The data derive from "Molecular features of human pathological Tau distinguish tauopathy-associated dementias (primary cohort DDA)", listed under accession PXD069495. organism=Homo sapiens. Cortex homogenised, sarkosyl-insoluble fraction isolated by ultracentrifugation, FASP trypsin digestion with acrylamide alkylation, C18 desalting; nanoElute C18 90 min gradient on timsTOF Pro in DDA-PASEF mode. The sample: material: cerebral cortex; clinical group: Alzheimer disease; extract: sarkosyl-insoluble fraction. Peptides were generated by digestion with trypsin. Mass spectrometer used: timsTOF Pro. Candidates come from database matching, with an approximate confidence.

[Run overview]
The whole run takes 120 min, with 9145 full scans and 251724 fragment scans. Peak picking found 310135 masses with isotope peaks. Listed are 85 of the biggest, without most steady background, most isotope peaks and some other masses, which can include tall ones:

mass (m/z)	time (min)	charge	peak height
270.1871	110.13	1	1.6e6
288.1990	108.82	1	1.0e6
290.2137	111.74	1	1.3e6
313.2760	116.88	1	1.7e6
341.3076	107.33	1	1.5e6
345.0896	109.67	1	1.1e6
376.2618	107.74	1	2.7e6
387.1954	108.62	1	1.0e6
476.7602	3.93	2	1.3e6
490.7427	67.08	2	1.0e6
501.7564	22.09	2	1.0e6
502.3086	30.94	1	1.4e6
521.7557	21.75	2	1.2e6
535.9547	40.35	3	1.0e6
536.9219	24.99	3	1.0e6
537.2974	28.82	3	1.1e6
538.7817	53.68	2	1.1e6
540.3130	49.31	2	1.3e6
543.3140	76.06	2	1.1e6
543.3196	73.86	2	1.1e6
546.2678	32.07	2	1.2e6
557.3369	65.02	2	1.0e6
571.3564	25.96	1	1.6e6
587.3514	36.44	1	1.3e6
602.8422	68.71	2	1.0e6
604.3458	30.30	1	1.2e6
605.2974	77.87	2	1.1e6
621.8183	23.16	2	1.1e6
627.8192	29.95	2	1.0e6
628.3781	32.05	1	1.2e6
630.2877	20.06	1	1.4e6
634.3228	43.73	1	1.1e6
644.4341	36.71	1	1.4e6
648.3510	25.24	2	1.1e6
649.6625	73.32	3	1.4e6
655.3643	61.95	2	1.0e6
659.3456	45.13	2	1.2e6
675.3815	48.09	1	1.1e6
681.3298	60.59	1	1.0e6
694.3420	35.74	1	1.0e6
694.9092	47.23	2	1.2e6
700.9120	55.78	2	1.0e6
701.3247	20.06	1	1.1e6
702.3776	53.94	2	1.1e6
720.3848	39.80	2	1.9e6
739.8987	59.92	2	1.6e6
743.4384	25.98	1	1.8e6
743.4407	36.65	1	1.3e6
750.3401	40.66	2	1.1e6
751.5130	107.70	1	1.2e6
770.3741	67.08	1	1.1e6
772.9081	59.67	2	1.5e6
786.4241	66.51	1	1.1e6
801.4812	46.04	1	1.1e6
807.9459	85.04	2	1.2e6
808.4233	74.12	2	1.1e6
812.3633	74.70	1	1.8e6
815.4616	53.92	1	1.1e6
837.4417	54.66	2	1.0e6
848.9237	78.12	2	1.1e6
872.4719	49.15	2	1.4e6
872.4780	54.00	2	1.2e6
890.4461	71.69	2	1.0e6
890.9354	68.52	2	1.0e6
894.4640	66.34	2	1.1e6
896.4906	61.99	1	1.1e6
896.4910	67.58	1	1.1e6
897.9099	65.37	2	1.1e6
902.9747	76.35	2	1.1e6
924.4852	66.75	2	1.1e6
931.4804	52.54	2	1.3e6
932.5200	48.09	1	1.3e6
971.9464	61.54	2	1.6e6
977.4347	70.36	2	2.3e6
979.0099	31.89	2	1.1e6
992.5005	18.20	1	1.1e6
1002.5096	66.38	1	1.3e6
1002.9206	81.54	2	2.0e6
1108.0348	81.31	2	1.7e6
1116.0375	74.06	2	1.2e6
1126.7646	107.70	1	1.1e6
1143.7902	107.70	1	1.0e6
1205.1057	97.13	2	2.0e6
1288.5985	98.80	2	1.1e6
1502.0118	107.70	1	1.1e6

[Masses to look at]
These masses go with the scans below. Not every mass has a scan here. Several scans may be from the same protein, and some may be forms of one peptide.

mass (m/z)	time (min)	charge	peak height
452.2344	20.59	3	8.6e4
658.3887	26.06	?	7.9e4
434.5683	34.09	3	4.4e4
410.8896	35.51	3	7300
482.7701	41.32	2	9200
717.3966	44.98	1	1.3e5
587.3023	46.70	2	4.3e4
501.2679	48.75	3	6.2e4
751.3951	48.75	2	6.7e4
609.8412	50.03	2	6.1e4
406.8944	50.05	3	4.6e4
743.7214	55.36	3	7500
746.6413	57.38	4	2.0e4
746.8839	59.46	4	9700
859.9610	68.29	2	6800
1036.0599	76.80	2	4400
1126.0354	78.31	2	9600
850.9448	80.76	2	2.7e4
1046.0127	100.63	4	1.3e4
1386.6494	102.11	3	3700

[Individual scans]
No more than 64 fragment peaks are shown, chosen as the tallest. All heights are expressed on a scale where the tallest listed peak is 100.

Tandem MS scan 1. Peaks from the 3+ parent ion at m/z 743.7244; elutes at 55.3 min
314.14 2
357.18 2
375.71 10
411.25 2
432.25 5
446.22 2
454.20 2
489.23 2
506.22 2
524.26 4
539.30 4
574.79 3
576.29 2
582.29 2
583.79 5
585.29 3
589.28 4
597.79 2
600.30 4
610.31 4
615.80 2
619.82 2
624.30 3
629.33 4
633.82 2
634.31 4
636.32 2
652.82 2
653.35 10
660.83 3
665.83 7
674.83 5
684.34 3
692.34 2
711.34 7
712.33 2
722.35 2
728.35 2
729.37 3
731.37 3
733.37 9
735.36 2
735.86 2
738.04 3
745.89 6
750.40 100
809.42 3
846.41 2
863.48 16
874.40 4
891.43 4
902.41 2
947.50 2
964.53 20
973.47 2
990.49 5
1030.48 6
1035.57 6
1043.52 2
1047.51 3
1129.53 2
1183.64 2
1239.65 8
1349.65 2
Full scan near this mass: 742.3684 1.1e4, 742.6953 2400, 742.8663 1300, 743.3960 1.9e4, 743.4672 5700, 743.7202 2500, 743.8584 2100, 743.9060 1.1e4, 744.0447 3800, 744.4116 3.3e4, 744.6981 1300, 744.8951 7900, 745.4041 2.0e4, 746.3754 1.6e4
Labelled peaks:
411.25  y3 +VHR
539.30  y4 +Q
653.35  y5 +N
750.40  y6 +P
375.71  y6^2+
863.48  y7 +L
432.25  y7^2+
964.53  y8 +T
1035.57  y9 +A
1239.65  y11 +GF
357.18  b3 +QDI
600.30  b5 +DK
728.35  b6 +Q
891.43  b7 +Y
446.22  b7^2+
990.49  b8 +V
1047.51  b9 +G
524.26  b9^2+
597.79  b10^2+ +F
636.32  y5-NH3
733.37  y6-NH3
947.50  y8-NH3
454.20  b4-H2O
582.29  b5-H2O
711.34  b6-NH3
874.40  b7-NH3
973.47  b8-NH3
1030.48  b9-NH3
589.28  b10-NH3^2+
624.30  b11-H2O^2+
1349.65  b12-NH3
674.83  b12-H2O^2+
731.37  b13-H2O^2+
738.04  precursor-NH3^3+
576.29  int(PNQVH)
Possible identities: {"QDIDKQYVGFATLPNQVHR": "99%"}
Protein: Septin-5 (SEPTIN5, Q99719)

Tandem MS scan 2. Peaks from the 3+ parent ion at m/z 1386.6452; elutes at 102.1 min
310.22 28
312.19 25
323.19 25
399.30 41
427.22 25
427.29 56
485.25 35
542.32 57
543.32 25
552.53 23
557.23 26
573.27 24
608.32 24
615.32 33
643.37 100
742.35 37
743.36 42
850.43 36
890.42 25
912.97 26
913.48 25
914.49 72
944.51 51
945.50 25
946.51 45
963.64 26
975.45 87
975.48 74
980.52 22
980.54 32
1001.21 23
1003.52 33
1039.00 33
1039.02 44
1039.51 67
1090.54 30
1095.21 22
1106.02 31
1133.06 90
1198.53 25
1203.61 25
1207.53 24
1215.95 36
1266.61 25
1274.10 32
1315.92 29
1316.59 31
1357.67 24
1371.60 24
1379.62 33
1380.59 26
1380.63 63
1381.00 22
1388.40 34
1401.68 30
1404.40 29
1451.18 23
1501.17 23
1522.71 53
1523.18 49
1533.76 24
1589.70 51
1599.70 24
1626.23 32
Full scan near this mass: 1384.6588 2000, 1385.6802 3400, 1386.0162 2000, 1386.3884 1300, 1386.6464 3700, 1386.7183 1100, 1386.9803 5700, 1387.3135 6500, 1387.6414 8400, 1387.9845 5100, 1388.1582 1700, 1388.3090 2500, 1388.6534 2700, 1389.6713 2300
Labelled peaks:
485.25  y3 +YFR
742.35  y5 +EQ
573.27  y8^2+ +QQF
1522.71  y11 +YVD
1039.00  y16^2+
1207.53  y18^2+ +C(+47.98)W
1379.62  y21^2+ +NTE
427.29  b4
542.32  b5 +D
643.37  b6 +T
944.51  b9 +PGF
1198.53  y18-H2O^2+
310.22  b3-H2O
1626.23  b29-H2O^2+
399.30  a4
1380.63  precursor-H2O^3+
312.19  int(PIT)
427.22  int(PITD)
1039.51  y16^2+ isotope
Possible identities: {"LTIVDTPGFGDAVNNTEC(+47.98)WKPITDYVDQQFEQYFR": "35%", "another sequence or form": "65%"}
Protein: Septin-5 (SEPTIN5, Q99719), if the peptide is right

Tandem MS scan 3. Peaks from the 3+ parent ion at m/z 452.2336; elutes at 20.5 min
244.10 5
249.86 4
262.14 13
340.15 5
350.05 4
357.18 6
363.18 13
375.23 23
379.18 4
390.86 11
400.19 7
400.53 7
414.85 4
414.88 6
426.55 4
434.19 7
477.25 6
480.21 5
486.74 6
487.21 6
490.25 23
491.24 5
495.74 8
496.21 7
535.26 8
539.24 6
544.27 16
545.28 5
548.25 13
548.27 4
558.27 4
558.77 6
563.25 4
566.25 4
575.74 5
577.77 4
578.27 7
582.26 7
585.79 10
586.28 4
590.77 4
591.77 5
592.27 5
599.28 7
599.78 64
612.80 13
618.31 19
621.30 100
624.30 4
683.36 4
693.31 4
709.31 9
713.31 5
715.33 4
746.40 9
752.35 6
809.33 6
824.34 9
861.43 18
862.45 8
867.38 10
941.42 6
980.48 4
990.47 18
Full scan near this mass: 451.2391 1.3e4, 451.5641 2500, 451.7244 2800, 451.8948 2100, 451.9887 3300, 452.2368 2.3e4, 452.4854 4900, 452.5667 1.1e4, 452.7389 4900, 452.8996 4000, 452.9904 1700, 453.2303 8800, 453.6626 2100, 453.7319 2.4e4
Labelled peaks: -
Possible identities: unassigned

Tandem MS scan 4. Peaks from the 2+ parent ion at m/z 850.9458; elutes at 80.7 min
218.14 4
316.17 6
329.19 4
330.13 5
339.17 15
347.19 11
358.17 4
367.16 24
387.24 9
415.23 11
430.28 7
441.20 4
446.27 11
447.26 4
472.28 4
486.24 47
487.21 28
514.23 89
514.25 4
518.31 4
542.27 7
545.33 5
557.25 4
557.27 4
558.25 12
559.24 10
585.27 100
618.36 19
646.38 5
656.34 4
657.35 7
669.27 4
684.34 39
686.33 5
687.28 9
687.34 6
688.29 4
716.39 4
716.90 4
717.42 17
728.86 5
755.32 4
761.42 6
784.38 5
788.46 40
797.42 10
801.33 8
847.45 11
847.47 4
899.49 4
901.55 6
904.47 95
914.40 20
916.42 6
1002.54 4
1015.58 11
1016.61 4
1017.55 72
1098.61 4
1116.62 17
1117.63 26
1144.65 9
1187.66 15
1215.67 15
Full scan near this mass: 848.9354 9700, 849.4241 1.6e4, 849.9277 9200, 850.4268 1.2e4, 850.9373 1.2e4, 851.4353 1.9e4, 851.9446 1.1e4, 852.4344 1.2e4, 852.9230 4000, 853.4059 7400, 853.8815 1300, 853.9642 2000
Labelled peaks:
347.19  y3 +EAK
446.27  y4 +V
545.33  y5 +V
646.38  y6 +T
847.45  y8 +SN
904.47  y9 +G
1017.55  y10 +I
1116.62  y11 +V
1187.66  y12 +A
716.39  y14^2+ +PF
367.16  b4
514.23  b5 +F
585.27  b6 +A
684.34  b7 +V
797.42  b8 +I
329.19  y3-H2O
1098.61  y11-H2O
339.17  a4
486.24  a5
656.34  a7
316.17  int(APF)
415.23  int(PFAV)
Possible identities: {"(-18.01)-ESAPFAVIGSNTVVEAK": "75%", "another sequence or form": "25%"}
Protein: Septin-5 (SEPTIN5, Q99719), if the peptide is right

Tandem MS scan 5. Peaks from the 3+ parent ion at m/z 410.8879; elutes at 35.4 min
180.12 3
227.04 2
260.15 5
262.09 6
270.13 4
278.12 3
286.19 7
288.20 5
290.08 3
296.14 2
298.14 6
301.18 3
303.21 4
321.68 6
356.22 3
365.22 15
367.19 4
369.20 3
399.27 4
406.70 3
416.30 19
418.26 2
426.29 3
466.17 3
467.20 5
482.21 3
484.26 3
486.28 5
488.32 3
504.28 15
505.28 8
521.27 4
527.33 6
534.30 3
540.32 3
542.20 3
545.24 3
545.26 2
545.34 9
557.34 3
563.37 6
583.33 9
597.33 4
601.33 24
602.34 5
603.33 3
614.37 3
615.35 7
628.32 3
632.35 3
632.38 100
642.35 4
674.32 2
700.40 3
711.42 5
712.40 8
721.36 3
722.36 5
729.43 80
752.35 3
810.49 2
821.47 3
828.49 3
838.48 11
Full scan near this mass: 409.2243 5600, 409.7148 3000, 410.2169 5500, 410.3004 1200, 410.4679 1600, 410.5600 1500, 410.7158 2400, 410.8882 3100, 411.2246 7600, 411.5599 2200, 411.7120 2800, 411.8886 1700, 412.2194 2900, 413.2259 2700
Labelled peaks:
303.21  y2 +RK
416.30  y3 +I
545.34  y4 +E
632.38  y5 +S
729.43  y6 +P
365.22  y6^2+
828.49  y7 +V
290.08  b2 +DC(+71.04)
286.19  y2-NH3
399.27  y3-NH3
527.33  y4-H2O
614.37  y5-H2O
615.35  y5-NH3
711.42  y6-H2O
712.40  y6-NH3
356.22  y6-H2O^2+
810.49  y7-H2O
262.09  a2
484.26  int(C(+71.04)LVP)
583.33  int(PSEIR)
Possible identities: {"DC(+71.04)LVPSEIRK": "99%"}
Protein: Septin-5 (SEPTIN5, Q99719)

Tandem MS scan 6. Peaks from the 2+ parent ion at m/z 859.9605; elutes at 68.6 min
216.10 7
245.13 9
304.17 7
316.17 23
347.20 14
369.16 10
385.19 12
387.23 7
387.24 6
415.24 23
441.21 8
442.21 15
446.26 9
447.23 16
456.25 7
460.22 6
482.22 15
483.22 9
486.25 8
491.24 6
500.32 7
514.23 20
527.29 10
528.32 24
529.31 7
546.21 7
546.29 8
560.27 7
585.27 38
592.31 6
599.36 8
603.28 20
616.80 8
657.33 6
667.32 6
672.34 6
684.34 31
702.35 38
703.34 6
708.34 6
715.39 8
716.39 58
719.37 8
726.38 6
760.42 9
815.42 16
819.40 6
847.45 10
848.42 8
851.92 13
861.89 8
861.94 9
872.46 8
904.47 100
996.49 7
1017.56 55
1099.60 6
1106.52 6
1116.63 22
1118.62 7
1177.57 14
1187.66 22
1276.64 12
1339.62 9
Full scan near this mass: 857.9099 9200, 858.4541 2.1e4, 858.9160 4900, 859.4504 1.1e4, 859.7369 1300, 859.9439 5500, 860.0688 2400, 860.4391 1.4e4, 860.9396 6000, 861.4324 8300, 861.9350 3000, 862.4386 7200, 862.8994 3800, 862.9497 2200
Labelled peaks:
347.20  y3 +EAK
446.26  y4 +V
760.42  y7 +NTV
847.45  y8 +S
904.47  y9 +G
1017.56  y10 +I
1116.63  y11 +V
1187.66  y12 +A
716.39  y14^2+ +PF
603.28  b6
702.35  b7 +V
815.42  b8 +I
872.46  b9 +G
1099.60  y11-NH3
514.23  b5-H2O
585.27  b6-H2O
684.34  b7-H2O
245.13  int(PF)
316.17  int(APF)
415.24  int(PFAV)
528.32  int(PFAVI)
Possible identities: {"ESAPFAVIGSNTVVEAK": "99%"}
Protein: Septin-5 (SEPTIN5, Q99719)

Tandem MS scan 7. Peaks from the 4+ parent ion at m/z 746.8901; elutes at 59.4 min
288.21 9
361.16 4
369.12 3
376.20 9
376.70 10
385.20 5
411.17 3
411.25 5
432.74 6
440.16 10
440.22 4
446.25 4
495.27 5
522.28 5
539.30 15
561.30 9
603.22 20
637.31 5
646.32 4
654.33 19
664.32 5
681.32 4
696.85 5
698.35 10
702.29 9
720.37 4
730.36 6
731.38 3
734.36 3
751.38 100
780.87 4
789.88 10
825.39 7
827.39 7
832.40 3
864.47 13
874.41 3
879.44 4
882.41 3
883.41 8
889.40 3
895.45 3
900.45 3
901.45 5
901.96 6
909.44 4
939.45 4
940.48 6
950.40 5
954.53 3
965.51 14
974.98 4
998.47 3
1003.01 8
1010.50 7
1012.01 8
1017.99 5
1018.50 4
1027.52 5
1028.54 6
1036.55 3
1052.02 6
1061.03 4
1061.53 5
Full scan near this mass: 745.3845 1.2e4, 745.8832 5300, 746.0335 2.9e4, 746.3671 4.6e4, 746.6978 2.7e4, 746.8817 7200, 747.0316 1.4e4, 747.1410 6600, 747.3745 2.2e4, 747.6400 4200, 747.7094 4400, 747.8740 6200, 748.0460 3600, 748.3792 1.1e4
Labelled peaks:
411.25  y3 +VHR
539.30  y4 +Q
654.33  y5 +N(+0.98)
751.38  y6 +P
376.20  y6^2+
864.47  y7 +L
432.74  y7^2+
965.51  y8 +T
1036.55  y9 +A
900.45  y23^3+
998.47  b9
901.45  b16^2+
974.98  b17^2+ +F
1010.50  b18^2+ +A
1061.03  b19^2+ +T
522.28  y4-NH3
637.31  y5-NH3
734.36  y6-NH3
1052.02  b19-H2O^2+
440.22  int(PN(+0.98)QV)
901.96  b16^2+ isotope
1061.53  b19^2+ isotope
Possible identities: {"LATPEDKQDIDKQYVGFATLPN(+0.98)QVHR": "85%", "another sequence or form": "15%"}
Protein: Septin-5 (SEPTIN5, Q99719)

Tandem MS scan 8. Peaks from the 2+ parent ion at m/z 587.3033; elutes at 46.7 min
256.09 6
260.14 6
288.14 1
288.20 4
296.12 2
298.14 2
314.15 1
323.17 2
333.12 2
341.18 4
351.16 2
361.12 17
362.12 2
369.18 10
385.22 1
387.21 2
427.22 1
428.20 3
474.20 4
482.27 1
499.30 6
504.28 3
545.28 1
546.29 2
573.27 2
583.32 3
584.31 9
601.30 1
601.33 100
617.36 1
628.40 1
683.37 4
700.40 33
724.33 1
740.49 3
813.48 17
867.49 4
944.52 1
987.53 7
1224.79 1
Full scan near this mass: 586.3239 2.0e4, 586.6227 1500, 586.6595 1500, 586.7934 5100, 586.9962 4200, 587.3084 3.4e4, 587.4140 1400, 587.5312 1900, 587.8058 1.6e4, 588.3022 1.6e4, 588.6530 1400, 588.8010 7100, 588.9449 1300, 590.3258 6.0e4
Labelled peaks:
288.20  y2 +IR
504.28  y4 +SE
601.33  y5 +P
700.40  y6 +V
813.48  y7 +L
987.53  y8 +C(+71.04)
361.12  b3 +ADC(+71.04)
474.20  b4 +L
573.27  b5 +V
583.32  y5-H2O
584.31  y5-NH3
683.37  y6-NH3
333.12  a3
260.14  int(C(+71.04)L-CO)
288.14  int(C(+71.04)L)
387.21  int(C(+71.04)LV)
427.22  int(PSEI)
Possible identities: {"ADC(+71.04)LVPSEIR": "99%"}
Protein: Septin-5 (SEPTIN5, Q99719)

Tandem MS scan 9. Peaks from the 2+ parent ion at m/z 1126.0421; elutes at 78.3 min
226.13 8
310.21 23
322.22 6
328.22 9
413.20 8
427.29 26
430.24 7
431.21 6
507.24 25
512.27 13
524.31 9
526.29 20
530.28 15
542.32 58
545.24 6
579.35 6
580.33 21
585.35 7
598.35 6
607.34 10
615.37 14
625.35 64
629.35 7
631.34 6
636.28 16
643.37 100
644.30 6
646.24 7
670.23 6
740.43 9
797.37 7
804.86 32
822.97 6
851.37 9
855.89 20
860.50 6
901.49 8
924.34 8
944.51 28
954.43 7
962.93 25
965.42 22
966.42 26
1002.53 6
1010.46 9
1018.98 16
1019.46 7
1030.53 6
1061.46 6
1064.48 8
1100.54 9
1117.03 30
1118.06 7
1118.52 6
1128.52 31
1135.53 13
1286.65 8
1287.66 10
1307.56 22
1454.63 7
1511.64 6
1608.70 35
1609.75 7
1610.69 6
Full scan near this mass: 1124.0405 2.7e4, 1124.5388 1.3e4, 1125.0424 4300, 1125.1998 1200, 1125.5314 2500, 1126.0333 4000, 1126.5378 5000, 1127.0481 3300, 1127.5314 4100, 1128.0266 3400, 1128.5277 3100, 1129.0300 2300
Labelled peaks:
507.24  y3 +C(+71.04)WK
636.28  y4 +E
851.37  y6 +NT
965.42  y7 +N
1064.48  y8 +V
1135.53  y9 +A
1307.56  y11 +GD
1454.63  y12 +F
1511.64  y13 +G
1608.70  y14 +P
804.86  y14^2+
1018.98  y18^2+
328.22  b3 +LTI
427.29  b4 +V
542.32  b5 +D
643.37  b6 +T
944.51  b9 +PGF
1286.65  b13
1010.46  y18-NH3^2+
310.21  b3-H2O
524.31  b5-H2O
625.35  b6-H2O
615.37  a6
1117.03  precursor-H2O^2+
413.20  int(VDTP)
545.24  int(PGFGDA)
966.42  y7 isotope
1287.66  b13 isotope
Possible identities: {"LTIVDTPGFGDAVNNTEC(+71.04)WK": "99%"}
Protein: Septin-5 (SEPTIN5, Q99719) (or a close relative)

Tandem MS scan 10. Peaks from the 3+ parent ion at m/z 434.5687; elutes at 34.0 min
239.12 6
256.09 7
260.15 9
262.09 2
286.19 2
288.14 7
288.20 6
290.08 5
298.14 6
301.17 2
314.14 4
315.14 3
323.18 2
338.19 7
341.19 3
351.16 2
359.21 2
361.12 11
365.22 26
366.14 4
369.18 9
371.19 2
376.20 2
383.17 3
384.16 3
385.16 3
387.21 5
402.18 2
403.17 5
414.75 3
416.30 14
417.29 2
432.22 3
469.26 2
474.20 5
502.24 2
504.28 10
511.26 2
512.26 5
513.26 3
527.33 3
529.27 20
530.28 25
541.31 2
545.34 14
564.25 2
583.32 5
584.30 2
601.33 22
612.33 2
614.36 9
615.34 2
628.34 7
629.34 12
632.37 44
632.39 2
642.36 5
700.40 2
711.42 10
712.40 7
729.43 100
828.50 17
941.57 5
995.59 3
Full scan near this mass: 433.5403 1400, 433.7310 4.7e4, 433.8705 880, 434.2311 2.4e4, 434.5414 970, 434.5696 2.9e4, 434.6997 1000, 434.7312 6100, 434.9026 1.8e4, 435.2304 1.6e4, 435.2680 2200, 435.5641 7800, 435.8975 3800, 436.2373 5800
Against scan 5, the neutral mass is about 71.04 Da heavier. Recurring here: that scan's y3, y4, y5, y6, y6^2+ and y7. Shifted by that mass: that scan's b2 to 361.12 (b3 here).
Labelled peaks:
416.30  y3 +IRK
545.34  y4 +E
632.37  y5 +S
729.43  y6 +P
365.22  y6^2+
828.50  y7 +V
414.75  y7^2+
941.57  y8 +L
361.12  b3 +ADC(+71.04)
474.20  b4 +L
286.19  y2-NH3
527.33  y4-H2O
614.36  y5-H2O
615.34  y5-NH3
711.42  y6-H2O
712.40  y6-NH3
260.15  int(C(+71.04)L-CO)
262.09  int(DC(+71.04)-CO)
288.14  int(C(+71.04)L)
290.08  int(DC(+71.04))
314.14  int(PSE)
387.21  int(C(+71.04)LV)
403.17  int(DC(+71.04)L)
502.24  int(DC(+71.04)LV)
583.32  int(PSEIR)
Possible identities: {"ADC(+71.04)LVPSEIRK": "99%"}
Protein: Septin-5 (SEPTIN5, Q99719)

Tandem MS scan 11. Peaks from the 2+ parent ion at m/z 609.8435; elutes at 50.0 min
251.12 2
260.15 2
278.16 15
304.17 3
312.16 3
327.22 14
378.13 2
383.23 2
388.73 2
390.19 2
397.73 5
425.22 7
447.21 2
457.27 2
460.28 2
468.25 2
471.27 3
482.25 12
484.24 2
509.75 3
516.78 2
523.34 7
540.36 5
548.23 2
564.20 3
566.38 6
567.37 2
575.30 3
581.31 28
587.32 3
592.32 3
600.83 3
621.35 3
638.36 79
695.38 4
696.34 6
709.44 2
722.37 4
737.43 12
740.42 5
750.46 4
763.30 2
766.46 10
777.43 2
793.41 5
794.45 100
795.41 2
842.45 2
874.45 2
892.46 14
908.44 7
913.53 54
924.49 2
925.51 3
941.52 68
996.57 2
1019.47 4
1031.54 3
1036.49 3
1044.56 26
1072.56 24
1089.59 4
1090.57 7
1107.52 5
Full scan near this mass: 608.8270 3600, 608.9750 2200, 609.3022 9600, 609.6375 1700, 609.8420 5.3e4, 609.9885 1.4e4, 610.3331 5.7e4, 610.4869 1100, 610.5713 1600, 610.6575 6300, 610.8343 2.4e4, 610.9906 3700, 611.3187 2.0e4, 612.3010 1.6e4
Labelled peaks:
278.16  y2 +MK
425.22  y3 +F
482.25  y4 +G
581.31  y5 +V
696.34  y6 +D
795.41  y7 +V
892.46  y8 +P
327.22  b3 +GLR
523.34  b5 +PV
638.36  b6 +D
737.43  b7 +V
794.45  b8 +G
397.73  b8^2+
941.52  b9 +F
471.27  b9^2+
1072.56  b10 +M
874.45  y8-H2O
1031.54  y9-NH3
777.43  b8-NH3
388.73  b8-H2O^2+
924.49  b9-NH3
709.44  a7
766.46  a8
913.53  a9
1044.56  a10
600.83  precursor-H2O^2+
304.17  int(VGF)
312.16  int(PVD)
468.25  int(RPVD)
Possible identities: {"GLRPVDVGFMK": "99%"}
Protein: Septin-5 (SEPTIN5, Q99719)

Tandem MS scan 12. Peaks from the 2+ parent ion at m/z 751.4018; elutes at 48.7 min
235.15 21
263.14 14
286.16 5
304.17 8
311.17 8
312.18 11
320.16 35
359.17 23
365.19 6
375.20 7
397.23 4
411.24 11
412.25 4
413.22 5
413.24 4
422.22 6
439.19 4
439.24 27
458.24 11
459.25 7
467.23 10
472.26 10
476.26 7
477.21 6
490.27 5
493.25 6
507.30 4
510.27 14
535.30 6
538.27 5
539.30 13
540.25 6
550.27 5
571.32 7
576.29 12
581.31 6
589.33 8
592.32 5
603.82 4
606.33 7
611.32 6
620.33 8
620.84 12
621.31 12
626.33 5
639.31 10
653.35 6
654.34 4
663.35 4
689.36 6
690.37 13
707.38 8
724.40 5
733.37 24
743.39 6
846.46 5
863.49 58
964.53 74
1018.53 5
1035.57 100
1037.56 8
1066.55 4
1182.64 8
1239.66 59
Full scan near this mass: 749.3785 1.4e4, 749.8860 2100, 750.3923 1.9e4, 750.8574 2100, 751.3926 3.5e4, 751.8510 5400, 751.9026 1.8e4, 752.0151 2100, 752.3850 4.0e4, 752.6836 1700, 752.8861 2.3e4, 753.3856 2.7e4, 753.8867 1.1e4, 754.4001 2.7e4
Compared with scan 1, this peptide measures about 727.36 Da lighter. Shared peaks include scan 1's y3, y4, y5, y7, y8, y9 and y11.
Labelled peaks:
312.18  y2 +HR
411.24  y3 +V
539.30  y4 +Q
653.35  y5 +N
863.49  y7 +LP
964.53  y8 +T
1035.57  y9 +A
1182.64  y10 +F
1239.66  y11 +G
620.33  y11^2+
263.14  b2 +YV
320.16  b3 +G
467.23  b4 +F
538.27  b5 +A
639.31  b6 +T
733.37  y6-NH3
846.46  y7-NH3
611.32  y11-H2O^2+
621.31  b6-H2O
235.15  a2
439.24  a4
510.27  a5
304.17  int(VGF)
375.20  int(VGFA)
576.29  int(PNQVH)
620.84  y11^2+ isotope
Possible identities: {"YVGFATLPNQVHR": "99%"}
Protein: Septin-5 (SEPTIN5, Q99719) (or a close relative)

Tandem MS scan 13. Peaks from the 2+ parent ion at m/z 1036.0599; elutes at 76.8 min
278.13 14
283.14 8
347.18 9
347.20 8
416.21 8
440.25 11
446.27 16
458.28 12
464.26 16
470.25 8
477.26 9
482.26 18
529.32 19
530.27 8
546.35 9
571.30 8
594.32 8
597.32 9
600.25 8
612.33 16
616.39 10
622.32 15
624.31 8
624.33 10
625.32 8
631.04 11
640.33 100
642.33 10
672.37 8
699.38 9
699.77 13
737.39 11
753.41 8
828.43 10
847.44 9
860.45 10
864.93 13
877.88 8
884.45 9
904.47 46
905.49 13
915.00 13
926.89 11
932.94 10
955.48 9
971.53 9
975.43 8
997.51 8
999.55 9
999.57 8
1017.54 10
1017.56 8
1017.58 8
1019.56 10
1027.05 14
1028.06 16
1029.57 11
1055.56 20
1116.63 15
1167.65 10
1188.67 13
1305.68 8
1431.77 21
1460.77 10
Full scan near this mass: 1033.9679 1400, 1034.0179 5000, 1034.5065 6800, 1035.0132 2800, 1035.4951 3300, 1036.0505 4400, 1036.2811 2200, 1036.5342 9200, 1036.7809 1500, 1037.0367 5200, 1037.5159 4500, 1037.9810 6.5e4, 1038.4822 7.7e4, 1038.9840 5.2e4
Labelled peaks:
446.27  y4
847.44  y8
904.47  y9 +G
1017.56  y10 +I
1116.63  y11 +V
594.32  y12^2+ +A
1431.77  y14 +PF
482.26  b4
640.33  b6 +SA
737.39  b7 +P
884.45  b8 +F
955.48  b9 +A
1167.65  b11 +VI
999.55  y10-H2O
915.00  y18-H2O^2+
971.53  y19-H2O^2+
464.26  b4-H2O
622.32  b6-H2O
612.33  a6
1027.05  precursor-H2O^2+
416.21  int(KESA)
Possible identities: {"(-18.01)-ELKESAPFAVIGSNTVVEAK": "30%", "another sequence or form": "70%"}
Protein: Septin-5 (SEPTIN5, Q99719), if the peptide is right

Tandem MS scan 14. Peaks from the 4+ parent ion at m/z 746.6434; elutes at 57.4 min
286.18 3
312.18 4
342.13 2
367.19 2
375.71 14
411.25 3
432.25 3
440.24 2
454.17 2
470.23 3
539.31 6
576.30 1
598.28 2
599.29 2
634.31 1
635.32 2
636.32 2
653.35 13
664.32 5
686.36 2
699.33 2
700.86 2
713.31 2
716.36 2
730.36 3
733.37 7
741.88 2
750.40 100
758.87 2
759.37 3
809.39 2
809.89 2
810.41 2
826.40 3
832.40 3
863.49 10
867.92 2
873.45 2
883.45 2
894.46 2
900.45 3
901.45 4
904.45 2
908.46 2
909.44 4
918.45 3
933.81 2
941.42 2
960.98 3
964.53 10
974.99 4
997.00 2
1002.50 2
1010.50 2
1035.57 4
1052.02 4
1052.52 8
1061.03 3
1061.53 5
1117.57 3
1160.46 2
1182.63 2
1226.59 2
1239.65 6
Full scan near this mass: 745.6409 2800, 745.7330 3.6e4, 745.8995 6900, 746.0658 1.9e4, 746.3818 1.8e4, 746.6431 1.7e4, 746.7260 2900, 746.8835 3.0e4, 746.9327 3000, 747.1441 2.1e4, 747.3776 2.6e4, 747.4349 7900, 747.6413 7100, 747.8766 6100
Compared with scan 7, the neutral mass is about 0.99 Da lighter. The peaks in common include scan 7's b16^2+, b17^2+, b18^2+, b19^2+, y3 and y4. Shifted by that mass, divided by the ion's charge: scan 7's y5 to 653.35, y6 to 750.40, y6^2+ to 375.71, y7 to 863.49, y7^2+ to 432.25.
Labelled peaks:
312.18  y2 +HR
411.25  y3 +V
539.31  y4 +Q
653.35  y5 +N
750.40  y6 +P
375.71  y6^2+
863.49  y7 +L
432.25  y7^2+
964.53  y8 +T
1035.57  y9 +A
1182.63  y10 +F
1239.65  y11 +G
933.81  y24^3+
286.18  b3 +LAT
883.45  b8
1226.59  b11 +DID
741.88  b13^2+ +KQ
901.45  b16^2+ +YVG
974.99  b17^2+ +F
1010.50  b18^2+ +A
1061.03  b19^2+ +T
1117.57  b20^2+ +L
636.32  y5-NH3
733.37  y6-NH3
367.19  y6-NH3^2+
1052.02  b19-H2O^2+
1052.52  b19-NH3^2+
342.13  int(PED)
470.23  int(PEDK)
598.28  int(PEDKQ)
713.31  int(PEDKQD)
1061.53  b19^2+ isotope
Possible identities: {"LATPEDKQDIDKQYVGFATLPNQVHR": "99%"}
Protein: Septin-5 (SEPTIN5, Q99719)

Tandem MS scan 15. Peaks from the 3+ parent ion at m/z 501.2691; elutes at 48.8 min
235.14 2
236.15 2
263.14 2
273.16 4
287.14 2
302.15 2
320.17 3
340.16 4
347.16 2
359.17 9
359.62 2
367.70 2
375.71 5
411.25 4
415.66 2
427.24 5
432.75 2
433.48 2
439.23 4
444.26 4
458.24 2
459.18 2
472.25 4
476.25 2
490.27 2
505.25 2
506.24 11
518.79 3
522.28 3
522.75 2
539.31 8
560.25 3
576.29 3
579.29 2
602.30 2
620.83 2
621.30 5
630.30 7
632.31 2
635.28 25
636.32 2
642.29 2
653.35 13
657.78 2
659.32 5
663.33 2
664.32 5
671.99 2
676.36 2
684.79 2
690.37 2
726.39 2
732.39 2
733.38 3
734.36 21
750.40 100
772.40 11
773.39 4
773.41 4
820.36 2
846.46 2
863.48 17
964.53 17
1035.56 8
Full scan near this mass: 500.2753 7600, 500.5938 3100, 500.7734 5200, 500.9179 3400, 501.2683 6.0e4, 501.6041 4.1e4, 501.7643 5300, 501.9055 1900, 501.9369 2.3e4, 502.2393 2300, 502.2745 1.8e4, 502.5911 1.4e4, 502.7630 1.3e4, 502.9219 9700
The same neutral mass as scan 12, in a different charge state and at about the same time. The peaks in common include that scan's b2, b3, y3, y4, y5, y7, y8 and y9.
Labelled peaks:
411.25  y3 +VHR
539.31  y4 +Q
653.35  y5 +N
750.40  y6 +P
375.71  y6^2+
863.48  y7 +L
964.53  y8 +T
1035.56  y9 +A
263.14  b2 +YV
320.17  b3 +G
522.28  y4-NH3
636.32  y5-NH3
733.38  y6-NH3
846.46  y7-NH3
302.15  b3-H2O
621.30  b6-H2O
235.14  a2
340.16  int(PNQ)
576.29  int(PNQVH)
Possible identities: {"YVGFATLPNQVHR": "99%"}
Protein: Septin-5 (SEPTIN5, Q99719) (or a close relative)

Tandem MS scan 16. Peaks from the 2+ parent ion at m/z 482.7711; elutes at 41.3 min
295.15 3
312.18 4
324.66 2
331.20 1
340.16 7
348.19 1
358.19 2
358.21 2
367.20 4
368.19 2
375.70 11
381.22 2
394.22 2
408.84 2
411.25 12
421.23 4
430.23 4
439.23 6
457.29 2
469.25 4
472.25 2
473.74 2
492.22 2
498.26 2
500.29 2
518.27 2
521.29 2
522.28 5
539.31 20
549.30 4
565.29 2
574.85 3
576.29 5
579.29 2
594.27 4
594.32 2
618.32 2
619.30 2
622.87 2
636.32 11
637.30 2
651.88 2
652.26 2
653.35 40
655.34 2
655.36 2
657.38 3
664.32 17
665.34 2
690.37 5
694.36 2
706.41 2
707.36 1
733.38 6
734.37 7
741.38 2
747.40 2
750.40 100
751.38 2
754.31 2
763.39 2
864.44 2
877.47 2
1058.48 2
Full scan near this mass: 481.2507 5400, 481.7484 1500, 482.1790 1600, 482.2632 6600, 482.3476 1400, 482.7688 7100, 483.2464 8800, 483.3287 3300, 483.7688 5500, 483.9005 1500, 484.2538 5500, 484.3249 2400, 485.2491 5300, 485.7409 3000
Relative to scan 15, this peptide measures about 537.26 Da lighter. Shared peaks include that scan's y3, y4, y6 and y6^2+.
Labelled peaks:
312.18  y2 +HR
411.25  y3 +V
539.31  y4 +Q
750.40  y6 +PN
375.70  y6^2+
295.15  y2-NH3
394.22  y3-NH3
522.28  y4-NH3
733.38  y6-NH3
340.16  int(PNQ)
439.23  int(PNQV)
576.29  int(PNQVH)
Possible identities: {"TLPNQVHR": "98%"}
Protein: Septin-5 (SEPTIN5, Q99719) (or a close relative)

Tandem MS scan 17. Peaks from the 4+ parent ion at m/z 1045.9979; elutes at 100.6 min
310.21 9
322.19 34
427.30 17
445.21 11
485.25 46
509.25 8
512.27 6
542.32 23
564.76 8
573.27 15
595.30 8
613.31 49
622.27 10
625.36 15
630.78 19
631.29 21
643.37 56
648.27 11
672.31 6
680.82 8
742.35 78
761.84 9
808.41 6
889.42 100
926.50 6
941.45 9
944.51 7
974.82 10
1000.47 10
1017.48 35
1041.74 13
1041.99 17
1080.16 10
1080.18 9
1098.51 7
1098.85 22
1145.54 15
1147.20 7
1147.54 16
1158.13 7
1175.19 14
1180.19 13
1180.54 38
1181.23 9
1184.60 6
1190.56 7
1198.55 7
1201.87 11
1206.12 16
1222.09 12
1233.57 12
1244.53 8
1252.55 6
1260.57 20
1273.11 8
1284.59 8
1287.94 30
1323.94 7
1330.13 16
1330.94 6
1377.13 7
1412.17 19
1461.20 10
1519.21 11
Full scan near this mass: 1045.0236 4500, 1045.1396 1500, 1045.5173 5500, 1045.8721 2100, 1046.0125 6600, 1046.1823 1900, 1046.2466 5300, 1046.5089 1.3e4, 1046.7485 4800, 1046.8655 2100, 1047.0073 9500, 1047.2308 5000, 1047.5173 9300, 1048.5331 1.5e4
Relative to scan 9, this peptide measures about 1929.89 Da heavier. The peaks in common include that scan's b4, b5, b6 and b9.
Labelled peaks:
322.19  y2 +FR
485.25  y3 +Y
613.31  y4 +Q
742.35  y5 +E
889.42  y6 +F
445.21  y6^2+
1017.48  y7 +Q
509.25  y7^2+
1145.54  y8 +Q
573.27  y8^2+
1260.57  y9 +D
630.78  y9^2+
761.84  y11^2+ +YV
1180.19  y29^3+
427.30  b4
542.32  b5 +D
643.37  b6 +T
944.51  b9 +PGF
1222.09  b22^2+
1330.13  b24^2+ +TD
1461.20  b26^2+ +YV
564.76  y8-NH3^2+
622.27  y9-NH3^2+
310.21  b3-H2O
625.36  b6-H2O
926.50  b9-H2O
1041.74  precursor-NH3^4+
631.29  y9^2+ isotope
1041.99  precursor-NH3^4+ isotope
1180.54  y29^3+ isotope
Possible identities: {"LTIVDTPGFGDAVNNTEC(+71.04)WKPITDYVDQQFEQYFR": "90%"}
Protein: Septin-5 (SEPTIN5, Q99719)

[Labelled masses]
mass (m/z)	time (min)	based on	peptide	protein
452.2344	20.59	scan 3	unlabelled	-
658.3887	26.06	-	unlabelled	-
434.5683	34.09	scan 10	ADC(+71.04)LVPSEIRK	SEPTIN5
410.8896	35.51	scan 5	DC(+71.04)LVPSEIRK	SEPTIN5
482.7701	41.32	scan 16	TLPNQVHR	SEPTIN5 (or a close relative)
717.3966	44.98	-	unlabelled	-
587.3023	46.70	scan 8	ADC(+71.04)LVPSEIR	SEPTIN5
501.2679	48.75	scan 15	YVGFATLPNQVHR	SEPTIN5 (or a close relative)
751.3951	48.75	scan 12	YVGFATLPNQVHR	SEPTIN5 (or a close relative)
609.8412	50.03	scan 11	GLRPVDVGFMK	SEPTIN5
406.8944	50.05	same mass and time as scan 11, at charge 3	GLRPVDVGFMK	SEPTIN5
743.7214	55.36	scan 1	QDIDKQYVGFATLPNQVHR	SEPTIN5
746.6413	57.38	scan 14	LATPEDKQDIDKQYVGFATLPNQVHR	SEPTIN5
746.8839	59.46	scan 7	LATPEDKQDIDKQYVGFATLPN(+0.98)QVHR	SEPTIN5
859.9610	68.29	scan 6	ESAPFAVIGSNTVVEAK	SEPTIN5
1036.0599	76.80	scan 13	(-18.01)-ELKESAPFAVIGSNTVVEAK (only a guess)	SEPTIN5, if the peptide is right
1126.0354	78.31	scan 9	LTIVDTPGFGDAVNNTEC(+71.04)WK	SEPTIN5 (or a close relative)
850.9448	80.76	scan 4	(-18.01)-ESAPFAVIGSNTVVEAK (uncertain)	SEPTIN5, if the peptide is right
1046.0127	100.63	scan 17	LTIVDTPGFGDAVNNTEC(+71.04)WKPITDYVDQQFEQYFR	SEPTIN5
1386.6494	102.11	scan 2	LTIVDTPGFGDAVNNTEC(+47.98)WKPITDYVDQQFEQYFR (only a guess)	SEPTIN5, if the peptide is right

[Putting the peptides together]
- Scans 1, 5, 6, 7, 8, 9, 10, 11, 12, 14, 15, 16 and 17: 11 peptides of Septin-5 (SEPTIN5, Q99719). These scans cover residues 11-36, 104-138, 166-176, 191-201 and 240-256 of its 369 residues. 3 of the peptides could also come from a close relative. Scans 2, 4 and 13 may belong here too.